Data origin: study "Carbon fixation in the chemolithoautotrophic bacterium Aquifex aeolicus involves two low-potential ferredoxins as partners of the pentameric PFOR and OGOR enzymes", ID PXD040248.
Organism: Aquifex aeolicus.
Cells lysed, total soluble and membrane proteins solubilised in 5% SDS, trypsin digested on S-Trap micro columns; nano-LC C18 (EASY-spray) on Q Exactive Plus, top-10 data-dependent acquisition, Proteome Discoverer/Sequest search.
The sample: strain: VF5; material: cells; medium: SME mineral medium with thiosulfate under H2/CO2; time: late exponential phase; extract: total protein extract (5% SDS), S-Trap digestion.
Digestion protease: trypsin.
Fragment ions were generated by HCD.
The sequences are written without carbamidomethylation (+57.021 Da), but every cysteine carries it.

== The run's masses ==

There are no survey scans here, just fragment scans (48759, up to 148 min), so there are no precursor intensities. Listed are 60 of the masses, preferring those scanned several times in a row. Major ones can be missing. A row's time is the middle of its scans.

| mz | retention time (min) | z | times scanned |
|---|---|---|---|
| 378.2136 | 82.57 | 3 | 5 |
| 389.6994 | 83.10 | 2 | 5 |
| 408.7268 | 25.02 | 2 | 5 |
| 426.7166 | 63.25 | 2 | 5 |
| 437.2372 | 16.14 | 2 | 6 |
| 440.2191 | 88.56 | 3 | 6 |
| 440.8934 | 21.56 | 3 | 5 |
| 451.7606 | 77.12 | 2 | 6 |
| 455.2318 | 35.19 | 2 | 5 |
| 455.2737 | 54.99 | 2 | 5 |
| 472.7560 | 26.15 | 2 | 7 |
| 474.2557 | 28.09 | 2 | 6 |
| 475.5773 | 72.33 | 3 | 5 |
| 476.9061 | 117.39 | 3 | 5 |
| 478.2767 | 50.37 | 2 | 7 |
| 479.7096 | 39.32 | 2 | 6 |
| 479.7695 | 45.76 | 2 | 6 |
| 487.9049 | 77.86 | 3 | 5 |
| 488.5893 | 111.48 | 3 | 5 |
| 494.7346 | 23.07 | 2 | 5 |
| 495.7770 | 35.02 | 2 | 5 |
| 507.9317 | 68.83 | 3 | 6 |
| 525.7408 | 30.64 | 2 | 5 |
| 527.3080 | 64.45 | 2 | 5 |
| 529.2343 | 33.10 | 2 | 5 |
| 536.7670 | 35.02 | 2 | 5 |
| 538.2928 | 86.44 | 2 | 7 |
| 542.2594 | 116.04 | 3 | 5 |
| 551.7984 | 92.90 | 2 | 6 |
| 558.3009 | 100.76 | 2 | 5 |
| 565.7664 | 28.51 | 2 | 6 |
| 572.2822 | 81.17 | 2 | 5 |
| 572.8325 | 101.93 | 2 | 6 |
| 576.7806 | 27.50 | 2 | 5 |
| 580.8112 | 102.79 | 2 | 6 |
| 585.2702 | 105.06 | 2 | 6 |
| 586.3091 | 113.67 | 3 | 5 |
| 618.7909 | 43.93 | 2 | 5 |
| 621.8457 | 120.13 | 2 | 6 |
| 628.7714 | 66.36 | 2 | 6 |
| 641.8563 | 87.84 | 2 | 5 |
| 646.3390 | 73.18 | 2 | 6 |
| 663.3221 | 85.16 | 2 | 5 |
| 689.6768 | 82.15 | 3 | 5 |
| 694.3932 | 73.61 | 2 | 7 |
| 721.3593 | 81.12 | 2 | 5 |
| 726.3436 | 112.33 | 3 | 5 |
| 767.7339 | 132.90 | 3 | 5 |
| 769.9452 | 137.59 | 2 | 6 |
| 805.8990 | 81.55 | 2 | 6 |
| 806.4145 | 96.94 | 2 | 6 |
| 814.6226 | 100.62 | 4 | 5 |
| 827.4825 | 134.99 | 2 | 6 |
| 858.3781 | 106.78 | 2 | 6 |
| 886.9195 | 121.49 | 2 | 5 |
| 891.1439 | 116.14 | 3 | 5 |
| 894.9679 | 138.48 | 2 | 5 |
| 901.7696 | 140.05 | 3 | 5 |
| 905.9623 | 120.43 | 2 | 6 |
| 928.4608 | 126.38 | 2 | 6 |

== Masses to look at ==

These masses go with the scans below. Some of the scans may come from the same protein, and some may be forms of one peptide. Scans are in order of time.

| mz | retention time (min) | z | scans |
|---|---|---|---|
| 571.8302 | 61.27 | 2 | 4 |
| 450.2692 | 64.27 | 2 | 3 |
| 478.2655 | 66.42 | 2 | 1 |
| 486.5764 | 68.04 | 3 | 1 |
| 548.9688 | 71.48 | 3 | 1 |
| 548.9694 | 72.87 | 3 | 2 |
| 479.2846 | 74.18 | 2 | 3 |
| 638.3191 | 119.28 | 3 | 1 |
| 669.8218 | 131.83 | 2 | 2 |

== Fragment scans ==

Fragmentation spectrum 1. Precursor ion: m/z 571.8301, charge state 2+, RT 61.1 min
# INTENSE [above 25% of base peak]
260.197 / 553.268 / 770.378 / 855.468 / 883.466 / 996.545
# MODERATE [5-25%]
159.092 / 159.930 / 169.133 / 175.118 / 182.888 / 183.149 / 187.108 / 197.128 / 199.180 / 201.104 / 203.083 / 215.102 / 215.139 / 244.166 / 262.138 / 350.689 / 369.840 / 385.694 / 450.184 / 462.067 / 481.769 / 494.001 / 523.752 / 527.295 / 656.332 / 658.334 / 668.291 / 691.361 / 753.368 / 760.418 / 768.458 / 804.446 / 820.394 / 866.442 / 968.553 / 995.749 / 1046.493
Peak identities:
m/z 260.197: y(2)
m/z 244.166: y(4)²⁺
m/z 527.295: b(4)
m/z 656.332: b(5)
m/z 770.378: b(6)
m/z 385.694: b(6)²⁺
m/z 883.466: b(7)
m/z 996.545: b(8)
m/z 968.553: y(8)-H2O
m/z 866.442: b(7)-NH3
m/z 855.468: a(7)
Candidate sequences:
1. REQLENILK (very high)

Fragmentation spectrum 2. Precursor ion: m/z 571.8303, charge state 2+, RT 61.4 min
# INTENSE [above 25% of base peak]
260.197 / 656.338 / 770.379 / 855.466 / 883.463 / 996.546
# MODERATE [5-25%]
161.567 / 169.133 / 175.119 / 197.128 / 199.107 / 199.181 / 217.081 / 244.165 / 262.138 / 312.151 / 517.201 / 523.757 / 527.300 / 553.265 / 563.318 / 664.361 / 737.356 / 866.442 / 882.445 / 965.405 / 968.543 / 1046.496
The same precursor as scan 1 and at about the same time. The peaks in common include scan 1's b(5), b(6), b(7), b(8), y(2) and y(4)²⁺.
Peak identities:
m/z 260.197: y(2)
m/z 244.165: y(4)²⁺
m/z 656.338: b(5)
m/z 770.379: b(6)
m/z 883.463: b(7)
m/z 996.546: b(8)
m/z 968.543: y(8)-H2O
m/z 866.442: b(7)-NH3
m/z 855.466: a(7)
m/z 563.318: prec-NH3²⁺
Candidate sequences:
1. REQLENILK (very high)

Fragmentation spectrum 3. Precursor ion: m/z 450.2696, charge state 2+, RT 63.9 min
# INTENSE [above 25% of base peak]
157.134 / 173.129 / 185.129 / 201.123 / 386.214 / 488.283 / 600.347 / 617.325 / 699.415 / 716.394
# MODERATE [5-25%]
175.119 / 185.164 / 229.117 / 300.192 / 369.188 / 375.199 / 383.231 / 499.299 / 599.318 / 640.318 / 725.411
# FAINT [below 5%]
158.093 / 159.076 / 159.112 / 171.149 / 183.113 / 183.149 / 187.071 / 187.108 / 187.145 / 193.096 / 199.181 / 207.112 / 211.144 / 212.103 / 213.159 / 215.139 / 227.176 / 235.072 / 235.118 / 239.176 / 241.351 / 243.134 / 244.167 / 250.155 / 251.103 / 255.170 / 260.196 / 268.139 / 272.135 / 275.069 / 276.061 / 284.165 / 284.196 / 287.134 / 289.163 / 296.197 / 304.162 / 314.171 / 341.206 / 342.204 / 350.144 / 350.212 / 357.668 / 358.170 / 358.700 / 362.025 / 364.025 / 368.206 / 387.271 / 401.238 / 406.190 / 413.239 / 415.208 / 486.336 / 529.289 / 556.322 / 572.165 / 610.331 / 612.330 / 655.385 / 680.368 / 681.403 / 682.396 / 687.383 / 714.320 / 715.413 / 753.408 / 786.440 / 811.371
Peak identities:
m/z 175.119: y(1)
m/z 289.163: y(2)
m/z 386.214: y(3)
m/z 499.299: y(4)
m/z 250.155: y(4)²⁺
m/z 600.347: y(5)
m/z 699.415: y(6)
m/z 350.212: y(6)²⁺
m/z 201.123: b(2)
m/z 300.192: b(3)
m/z 401.238: b(4)
m/z 158.093: y(1)-NH3
m/z 272.135: y(2)-NH3
m/z 368.206: y(3)-H2O
m/z 369.188: y(3)-NH3
m/z 681.403: y(6)-H2O
m/z 682.396: y(6)-NH3
m/z 341.206: y(6)-H2O²⁺
m/z 183.113: b(2)-H2O
m/z 383.231: b(4)-H2O
m/z 173.129: a(2)
m/z 183.149: internal-IP-CO
m/z 185.164: internal-LV-CO
m/z 187.145: internal-TI-CO
m/z 211.144: internal-IP
m/z 212.103: internal-PN
m/z 213.159: internal-LV
m/z 215.139: internal-TI
Candidate sequences:
1. SLVTIPNR (very high)
Likely also present: ALVELAER (2+, m/z 450.76): b(2) 185.129, b(3) 284.196, y(2) 304.162, y(3) 375.199, b(4) 413.239, y(4) 488.283, y(5) 617.325, y(6) 716.394

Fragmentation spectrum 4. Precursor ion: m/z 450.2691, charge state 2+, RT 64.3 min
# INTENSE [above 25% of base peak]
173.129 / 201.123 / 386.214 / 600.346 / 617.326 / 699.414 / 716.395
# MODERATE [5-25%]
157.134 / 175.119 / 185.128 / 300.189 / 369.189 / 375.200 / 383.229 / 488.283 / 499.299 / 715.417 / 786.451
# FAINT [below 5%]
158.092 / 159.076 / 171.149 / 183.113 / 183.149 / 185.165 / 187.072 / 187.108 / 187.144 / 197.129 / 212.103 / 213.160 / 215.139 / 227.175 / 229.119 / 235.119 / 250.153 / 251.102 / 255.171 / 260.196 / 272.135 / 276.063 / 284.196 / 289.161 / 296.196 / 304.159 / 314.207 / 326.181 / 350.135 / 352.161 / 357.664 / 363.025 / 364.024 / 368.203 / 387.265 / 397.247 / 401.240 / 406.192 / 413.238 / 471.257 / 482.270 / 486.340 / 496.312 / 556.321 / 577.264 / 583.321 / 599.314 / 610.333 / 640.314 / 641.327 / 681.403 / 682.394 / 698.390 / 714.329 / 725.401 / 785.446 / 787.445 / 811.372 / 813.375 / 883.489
Same precursor as scan 3 and at about the same time. The peaks in common include that scan's b(4), y(1), y(2), y(3), y(4), y(4)²⁺, y(5) and y(6).
Peak identities:
m/z 175.119: y(1)
m/z 289.161: y(2)
m/z 386.214: y(3)
m/z 499.299: y(4)
m/z 250.153: y(4)²⁺
m/z 600.346: y(5)
m/z 699.414: y(6)
m/z 201.123: b(2)
m/z 300.189: b(3)
m/z 401.240: b(4)
m/z 158.092: y(1)-NH3
m/z 272.135: y(2)-NH3
m/z 368.203: y(3)-H2O
m/z 369.189: y(3)-NH3
m/z 482.270: y(4)-NH3
m/z 583.321: y(5)-NH3
m/z 681.403: y(6)-H2O
m/z 682.394: y(6)-NH3
m/z 183.113: b(2)-H2O
m/z 383.229: b(4)-H2O
m/z 496.312: b(5)-H2O
m/z 173.129: a(2)
m/z 185.165: internal-LV-CO
m/z 187.144: internal-TI-CO
m/z 197.129: internal-TI-H2O
m/z 212.103: internal-PN
m/z 213.160: internal-LV
m/z 215.139: internal-TI
m/z 296.196: internal-LVT-H2O
m/z 314.207: internal-LVT
Candidate sequences:
1. SLVTIPNR (very high)
Likely also present: ALVELAER (2+, m/z 450.76): b(2) 185.128, b(3) 284.196, y(2) 304.159, y(3) 375.200, b(4) 413.238, y(4) 488.283, y(5) 617.326, y(6) 716.395

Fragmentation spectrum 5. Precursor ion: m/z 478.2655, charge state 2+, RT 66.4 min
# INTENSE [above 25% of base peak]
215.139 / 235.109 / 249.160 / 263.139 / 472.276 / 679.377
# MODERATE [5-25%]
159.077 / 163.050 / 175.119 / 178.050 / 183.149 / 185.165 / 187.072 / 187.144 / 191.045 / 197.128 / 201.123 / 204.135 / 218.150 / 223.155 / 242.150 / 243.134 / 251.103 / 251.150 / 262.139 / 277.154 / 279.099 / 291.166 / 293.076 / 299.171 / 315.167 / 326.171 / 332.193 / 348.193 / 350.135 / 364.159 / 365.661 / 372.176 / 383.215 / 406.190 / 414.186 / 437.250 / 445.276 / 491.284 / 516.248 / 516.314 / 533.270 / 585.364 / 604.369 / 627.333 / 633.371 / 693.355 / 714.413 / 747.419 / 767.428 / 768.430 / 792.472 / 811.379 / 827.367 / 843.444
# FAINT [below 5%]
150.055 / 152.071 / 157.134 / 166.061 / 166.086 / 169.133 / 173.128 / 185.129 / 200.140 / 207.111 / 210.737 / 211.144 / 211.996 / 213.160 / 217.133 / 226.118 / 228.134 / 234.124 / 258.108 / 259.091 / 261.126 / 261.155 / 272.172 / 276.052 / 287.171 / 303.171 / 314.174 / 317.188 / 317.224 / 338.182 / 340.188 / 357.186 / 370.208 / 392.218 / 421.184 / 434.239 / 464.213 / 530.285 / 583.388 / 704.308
Peak identities:
m/z 218.150: y(2)
m/z 332.193: y(3)
m/z 445.276: y(4)
m/z 516.314: y(5)
m/z 679.377: y(6)
m/z 340.188: y(6)²⁺
m/z 277.154: b(2)
m/z 200.140: y(2)-H2O
m/z 201.123: y(2)-NH3
m/z 315.167: y(3)-NH3
m/z 249.160: a(2)
m/z 299.171: internal-ALN
m/z 348.193: internal-LYA
m/z 370.208: internal-ALNA
Candidate sequences:
1. YLYALNAK (very high)

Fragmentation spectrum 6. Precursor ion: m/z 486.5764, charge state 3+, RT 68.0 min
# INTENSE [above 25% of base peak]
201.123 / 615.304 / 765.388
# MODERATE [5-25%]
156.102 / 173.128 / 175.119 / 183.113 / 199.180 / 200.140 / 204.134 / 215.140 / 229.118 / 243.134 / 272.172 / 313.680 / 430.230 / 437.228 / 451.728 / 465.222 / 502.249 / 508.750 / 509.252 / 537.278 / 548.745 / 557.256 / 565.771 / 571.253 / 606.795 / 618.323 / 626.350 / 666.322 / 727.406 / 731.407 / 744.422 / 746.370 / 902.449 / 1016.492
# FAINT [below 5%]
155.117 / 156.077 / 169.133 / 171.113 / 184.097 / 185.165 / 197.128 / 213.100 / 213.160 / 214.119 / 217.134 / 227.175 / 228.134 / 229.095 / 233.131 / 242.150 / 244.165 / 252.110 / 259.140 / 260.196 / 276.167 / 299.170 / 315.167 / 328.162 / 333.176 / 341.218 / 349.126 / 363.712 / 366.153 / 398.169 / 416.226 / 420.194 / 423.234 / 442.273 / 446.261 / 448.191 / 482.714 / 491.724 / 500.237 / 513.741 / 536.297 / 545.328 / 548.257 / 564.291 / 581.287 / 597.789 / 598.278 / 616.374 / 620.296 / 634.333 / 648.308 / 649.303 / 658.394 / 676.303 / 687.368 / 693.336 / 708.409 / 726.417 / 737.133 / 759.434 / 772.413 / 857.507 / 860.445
Peak identities:
m/z 175.119: y(1)
m/z 276.167: y(2)
m/z 423.234: y(3)
m/z 537.278: y(4)
m/z 666.322: y(5)
m/z 765.388: y(6)
m/z 902.449: y(7)
m/z 451.728: y(7)²⁺
m/z 1016.492: y(8)
m/z 508.750: y(8)²⁺
m/z 565.771: y(9)²⁺
m/z 615.304: y(10)²⁺
m/z 229.118: b(2)
m/z 693.336: b(6)
m/z 259.140: y(2)-NH3
m/z 648.308: y(5)-H2O
m/z 500.237: y(8)-NH3²⁺
m/z 557.256: y(9)-NH3²⁺
m/z 606.795: y(10)-NH3²⁺
m/z 676.303: b(6)-NH3
m/z 201.123: a(2)
m/z 185.165: internal-IV-CO
m/z 213.160: internal-IV
m/z 214.119: internal-VN
m/z 229.095: internal-NN
m/z 252.110: internal-NH
m/z 328.162: internal-VNN
m/z 366.153: internal-NNH
m/z 465.222: internal-VNNH
m/z 509.252: y(8)²⁺ isotope
Candidate sequences:
1. DIVNNHVENFTR (very high)

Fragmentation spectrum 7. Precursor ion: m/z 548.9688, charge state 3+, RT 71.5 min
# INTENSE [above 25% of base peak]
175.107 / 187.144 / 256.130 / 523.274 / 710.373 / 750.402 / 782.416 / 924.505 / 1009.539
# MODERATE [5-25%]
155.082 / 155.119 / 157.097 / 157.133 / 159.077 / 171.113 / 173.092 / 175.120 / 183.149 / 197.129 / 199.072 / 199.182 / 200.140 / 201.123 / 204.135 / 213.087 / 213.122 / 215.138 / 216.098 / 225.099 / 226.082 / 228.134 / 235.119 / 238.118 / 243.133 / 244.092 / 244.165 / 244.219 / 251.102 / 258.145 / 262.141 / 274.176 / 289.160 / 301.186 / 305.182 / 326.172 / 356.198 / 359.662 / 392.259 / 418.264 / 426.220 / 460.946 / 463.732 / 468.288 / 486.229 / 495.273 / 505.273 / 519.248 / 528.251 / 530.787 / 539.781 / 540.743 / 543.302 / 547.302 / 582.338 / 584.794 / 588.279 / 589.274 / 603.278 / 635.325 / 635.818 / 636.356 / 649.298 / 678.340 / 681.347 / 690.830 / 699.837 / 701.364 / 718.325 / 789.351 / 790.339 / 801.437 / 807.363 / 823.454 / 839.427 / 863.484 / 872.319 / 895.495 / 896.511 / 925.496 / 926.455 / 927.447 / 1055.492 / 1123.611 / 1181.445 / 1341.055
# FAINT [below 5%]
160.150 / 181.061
Peak identities:
m/z 175.120: y(1)
m/z 289.160: y(2)
m/z 426.220: y(3)
m/z 523.274: y(4)
m/z 262.141: y(4)²⁺
m/z 636.356: y(5)
m/z 750.402: y(6)
m/z 863.484: y(7)
m/z 468.288: b(4)
m/z 582.338: b(5)
m/z 356.198: b(6)²⁺
m/z 782.416: b(7)
m/z 895.495: b(8)
m/z 1009.539: b(9)
m/z 505.273: b(9)²⁺
m/z 543.302: prec-NH3³⁺
Candidate sequences:
1. RPTLNEALNLPHNR (very high)
Likely also present: ATTLYEITGK (2+, m/z 548.80): b(2) 173.092, y(2) 204.135, y(3) 305.182, y(4) 418.264, y(6) 710.373, y(7) 823.454, y(8) 924.505

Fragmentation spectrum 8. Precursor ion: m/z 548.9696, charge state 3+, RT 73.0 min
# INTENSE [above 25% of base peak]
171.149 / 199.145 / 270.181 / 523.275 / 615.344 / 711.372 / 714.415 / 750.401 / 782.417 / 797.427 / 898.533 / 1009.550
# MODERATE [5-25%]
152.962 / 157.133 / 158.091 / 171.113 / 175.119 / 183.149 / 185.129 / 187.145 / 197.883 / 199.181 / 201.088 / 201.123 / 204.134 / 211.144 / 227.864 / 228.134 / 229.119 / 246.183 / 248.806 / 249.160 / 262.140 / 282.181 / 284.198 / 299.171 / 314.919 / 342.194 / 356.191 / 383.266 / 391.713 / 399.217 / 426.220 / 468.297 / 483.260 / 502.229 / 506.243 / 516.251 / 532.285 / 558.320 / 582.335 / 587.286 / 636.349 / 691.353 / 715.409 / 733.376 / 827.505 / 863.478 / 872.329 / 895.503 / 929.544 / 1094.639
The same precursor as scan 7, but 2 min later. The peaks in common include scan 7's b(9), y(1), y(3), y(4), y(4)²⁺, y(5), y(6) and y(7).
Peak identities:
m/z 175.119: y(1)
m/z 426.220: y(3)
m/z 523.275: y(4)
m/z 262.140: y(4)²⁺
m/z 636.349: y(5)
m/z 750.401: y(6)
m/z 863.478: y(7)
m/z 532.285: y(9)²⁺
m/z 468.297: b(4)
m/z 582.335: b(5)
m/z 711.372: b(6)
m/z 356.191: b(6)²⁺
m/z 782.417: b(7)
m/z 391.713: b(7)²⁺
m/z 895.503: b(8)
m/z 1009.550: b(9)
m/z 158.091: y(1)-NH3
m/z 506.243: y(4)-NH3
m/z 733.376: y(6)-NH3
m/z 299.171: internal-ALN
Candidate sequences:
1. RPTLNEALNLPHNR (very high)
Likely also present: VVALVGPTGVGK (2+, m/z 548.84): b(2) 199.145, y(2) 204.134, b(3) 270.181, b(4) 383.266, y(6) 558.320, y(7) 615.344, y(8) 714.415, y(10) 898.533

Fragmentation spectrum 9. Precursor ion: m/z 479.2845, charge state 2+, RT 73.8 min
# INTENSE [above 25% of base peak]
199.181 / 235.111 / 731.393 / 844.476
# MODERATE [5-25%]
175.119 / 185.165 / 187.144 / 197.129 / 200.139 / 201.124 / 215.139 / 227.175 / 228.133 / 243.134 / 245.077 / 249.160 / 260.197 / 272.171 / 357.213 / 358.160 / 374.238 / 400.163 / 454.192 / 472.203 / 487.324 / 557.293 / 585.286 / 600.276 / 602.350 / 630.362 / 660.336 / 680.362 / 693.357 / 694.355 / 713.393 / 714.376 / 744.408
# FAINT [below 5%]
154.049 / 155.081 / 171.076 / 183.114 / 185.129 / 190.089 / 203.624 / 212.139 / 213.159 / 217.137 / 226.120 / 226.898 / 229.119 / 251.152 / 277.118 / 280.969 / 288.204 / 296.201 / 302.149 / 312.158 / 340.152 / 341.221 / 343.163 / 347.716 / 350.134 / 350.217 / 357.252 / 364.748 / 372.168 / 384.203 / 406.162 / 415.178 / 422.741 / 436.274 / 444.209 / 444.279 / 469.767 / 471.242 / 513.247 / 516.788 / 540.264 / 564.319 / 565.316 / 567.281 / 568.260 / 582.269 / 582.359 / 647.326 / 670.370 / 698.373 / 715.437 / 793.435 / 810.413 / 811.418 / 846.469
Peak identities:
m/z 260.197: y(2)
m/z 374.238: y(3)
m/z 487.324: y(4)
m/z 602.350: y(5)
m/z 731.393: y(6)
m/z 844.476: y(7)
m/z 422.741: y(7)²⁺
m/z 227.175: b(2)
m/z 471.242: b(4)
m/z 698.373: b(6)
m/z 357.213: y(3)-NH3
m/z 680.362: b(6)-H2O
m/z 793.435: b(7)-H2O
m/z 199.181: a(2)
m/z 200.139: internal-IN-CO
m/z 201.124: internal-DI-CO
m/z 215.139: internal-IE-CO
m/z 228.133: internal-IN
m/z 229.119: internal-DI
m/z 243.134: internal-IE
m/z 245.077: internal-ED
m/z 340.152: internal-IED-H2O
m/z 341.221: internal-INL
m/z 343.163: internal-DIN
m/z 358.160: internal-IED
m/z 472.203: internal-EDIN
Candidate sequences:
1. IIEDINLK (very high)

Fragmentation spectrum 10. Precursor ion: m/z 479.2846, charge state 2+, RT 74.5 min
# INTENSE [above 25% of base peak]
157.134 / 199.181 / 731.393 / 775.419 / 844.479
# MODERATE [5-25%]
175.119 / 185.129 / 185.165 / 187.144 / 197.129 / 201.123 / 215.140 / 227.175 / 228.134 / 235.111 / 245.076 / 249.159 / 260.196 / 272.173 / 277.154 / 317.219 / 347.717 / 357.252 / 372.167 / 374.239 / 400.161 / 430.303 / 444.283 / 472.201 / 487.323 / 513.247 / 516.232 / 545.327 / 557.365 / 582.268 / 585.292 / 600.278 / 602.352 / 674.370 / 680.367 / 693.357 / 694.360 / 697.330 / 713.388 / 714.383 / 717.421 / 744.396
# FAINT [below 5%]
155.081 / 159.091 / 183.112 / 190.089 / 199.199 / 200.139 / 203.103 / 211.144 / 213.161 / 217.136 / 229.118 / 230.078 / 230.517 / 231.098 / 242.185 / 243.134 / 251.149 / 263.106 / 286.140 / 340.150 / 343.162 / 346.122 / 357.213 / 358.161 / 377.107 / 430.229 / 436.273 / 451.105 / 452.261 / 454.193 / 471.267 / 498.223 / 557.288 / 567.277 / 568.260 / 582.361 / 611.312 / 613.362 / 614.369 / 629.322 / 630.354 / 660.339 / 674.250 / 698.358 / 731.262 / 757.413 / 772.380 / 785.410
Same precursor as scan 9. Recurring here: that scan's b(2), y(2), y(3), y(4), y(5), y(6) and y(7).
Peak identities:
m/z 260.196: y(2)
m/z 374.239: y(3)
m/z 487.323: y(4)
m/z 602.352: y(5)
m/z 731.393: y(6)
m/z 844.479: y(7)
m/z 227.175: b(2)
m/z 242.185: y(2)-H2O
m/z 357.213: y(3)-NH3
m/z 713.388: y(6)-H2O
m/z 680.367: b(6)-H2O
m/z 199.181: a(2)
m/z 340.150: internal-IED-H2O
m/z 343.162: internal-DIN
m/z 358.161: internal-IED
m/z 472.201: internal-EDIN
Candidate sequences:
1. IIEDINLK (very high)

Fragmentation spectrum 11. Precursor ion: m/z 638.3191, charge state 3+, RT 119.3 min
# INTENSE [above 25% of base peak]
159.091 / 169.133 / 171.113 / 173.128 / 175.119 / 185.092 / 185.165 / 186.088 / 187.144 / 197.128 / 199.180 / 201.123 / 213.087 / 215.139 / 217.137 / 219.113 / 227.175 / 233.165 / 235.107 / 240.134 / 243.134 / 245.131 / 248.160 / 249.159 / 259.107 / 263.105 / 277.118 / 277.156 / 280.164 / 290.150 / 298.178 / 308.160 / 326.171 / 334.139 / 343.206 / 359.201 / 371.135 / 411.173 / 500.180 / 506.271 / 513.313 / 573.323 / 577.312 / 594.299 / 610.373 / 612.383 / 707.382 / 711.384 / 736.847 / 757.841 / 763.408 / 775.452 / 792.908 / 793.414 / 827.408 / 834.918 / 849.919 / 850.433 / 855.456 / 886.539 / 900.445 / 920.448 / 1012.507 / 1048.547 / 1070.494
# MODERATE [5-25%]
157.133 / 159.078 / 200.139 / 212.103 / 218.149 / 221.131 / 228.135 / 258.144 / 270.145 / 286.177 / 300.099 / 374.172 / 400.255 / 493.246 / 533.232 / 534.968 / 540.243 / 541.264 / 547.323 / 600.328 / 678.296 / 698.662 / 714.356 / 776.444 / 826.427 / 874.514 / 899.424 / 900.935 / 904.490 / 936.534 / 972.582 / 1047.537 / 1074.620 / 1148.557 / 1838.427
Peak identities:
m/z 175.119: y(1)
m/z 359.201: y(3)
m/z 506.271: y(4)
m/z 577.312: y(5)
m/z 1070.494: y(10)
m/z 834.918: y(15)²⁺
m/z 900.445: y(16)²⁺
m/z 245.131: b(2)
m/z 374.172: b(3)
m/z 793.414: y(7)-H2O
m/z 826.427: b(7)-NH3
m/z 217.137: a(2)
Candidate sequences:
1. IMEIVEKN[Deamidated]GSSFAFPSR (low)

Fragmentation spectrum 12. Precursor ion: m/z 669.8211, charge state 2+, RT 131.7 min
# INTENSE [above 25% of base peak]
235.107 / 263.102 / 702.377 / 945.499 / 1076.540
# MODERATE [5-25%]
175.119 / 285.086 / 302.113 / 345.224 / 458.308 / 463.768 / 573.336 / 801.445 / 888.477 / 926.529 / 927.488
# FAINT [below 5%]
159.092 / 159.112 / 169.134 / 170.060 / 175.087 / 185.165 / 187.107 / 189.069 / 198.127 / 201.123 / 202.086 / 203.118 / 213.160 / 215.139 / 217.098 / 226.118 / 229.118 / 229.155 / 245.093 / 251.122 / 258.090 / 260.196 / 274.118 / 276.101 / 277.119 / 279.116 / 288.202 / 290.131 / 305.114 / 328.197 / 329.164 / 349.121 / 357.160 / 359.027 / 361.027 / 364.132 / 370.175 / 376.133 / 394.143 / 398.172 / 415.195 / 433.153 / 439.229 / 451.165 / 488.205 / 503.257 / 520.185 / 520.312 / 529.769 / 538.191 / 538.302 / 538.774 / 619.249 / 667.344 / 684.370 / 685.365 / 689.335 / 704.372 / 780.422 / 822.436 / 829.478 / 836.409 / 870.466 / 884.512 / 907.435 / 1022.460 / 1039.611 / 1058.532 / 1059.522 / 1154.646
Peak identities:
m/z 175.119: y(1)
m/z 288.202: y(2)
m/z 345.224: y(3)
m/z 458.308: y(4)
m/z 573.336: y(5)
m/z 702.377: y(6)
m/z 801.445: y(7)
m/z 888.477: y(8)
m/z 945.499: y(9)
m/z 1076.540: y(10)
m/z 538.774: y(10)²⁺
m/z 263.102: b(2)
m/z 394.143: b(3)
m/z 451.165: b(4)
m/z 538.191: b(5)
m/z 328.197: y(3)-NH3
m/z 684.370: y(6)-H2O
m/z 870.466: y(8)-H2O
m/z 927.488: y(9)-H2O
m/z 1058.532: y(10)-H2O
m/z 1059.522: y(10)-NH3
m/z 529.769: y(10)-H2O²⁺
m/z 245.093: b(2)-H2O
m/z 376.133: b(3)-H2O
m/z 433.153: b(4)-H2O
m/z 520.185: b(5)-H2O
m/z 619.249: b(6)-H2O
m/z 235.107: a(2)
m/z 159.112: internal-SV-CO
m/z 187.107: internal-SV
m/z 189.069: internal-MG
m/z 201.123: internal-VE-CO
m/z 229.118: internal-VE
m/z 251.122: internal-FM-CO
m/z 258.090: internal-MGS-H2O
m/z 276.101: internal-MGS
m/z 279.116: internal-FM
Candidate sequences:
1. DFMGSVEDIGLR (very high)

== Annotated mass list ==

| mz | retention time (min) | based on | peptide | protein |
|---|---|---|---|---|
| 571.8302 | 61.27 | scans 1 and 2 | REQLENILK | aq_812 |
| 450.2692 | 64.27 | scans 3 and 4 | SLVTIPNR | aq_812 |
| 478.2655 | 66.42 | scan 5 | YLYALNAK | aq_812 |
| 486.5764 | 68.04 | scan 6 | DIVNNHVENFTR | aq_812 |
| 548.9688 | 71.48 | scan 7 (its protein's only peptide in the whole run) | RPTLNEALNLPHNR | dmsC (rests on one peptide) |
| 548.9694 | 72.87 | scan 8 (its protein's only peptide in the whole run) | RPTLNEALNLPHNR | dmsC (rests on one peptide) |
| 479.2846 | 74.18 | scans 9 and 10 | IIEDINLK | aq_812 |
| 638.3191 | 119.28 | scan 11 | IMEIVEKN[Deamidated]GSSFAFPSR (only a guess) | aq_812, if the peptide is right |
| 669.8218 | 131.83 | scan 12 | DFMGSVEDIGLR | aq_812 |

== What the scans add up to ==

- Scans 1, 2, 3, 4, 5, 6, 9, 10 and 12: 6 peptides of Uncharacterized MscS family protein aq_812 (aq_812, O66994). These scans cover residues 14-21, 219-230, 240-259, 277-285 and 334-341 of its 368 residues. Scan 11 may belong here too.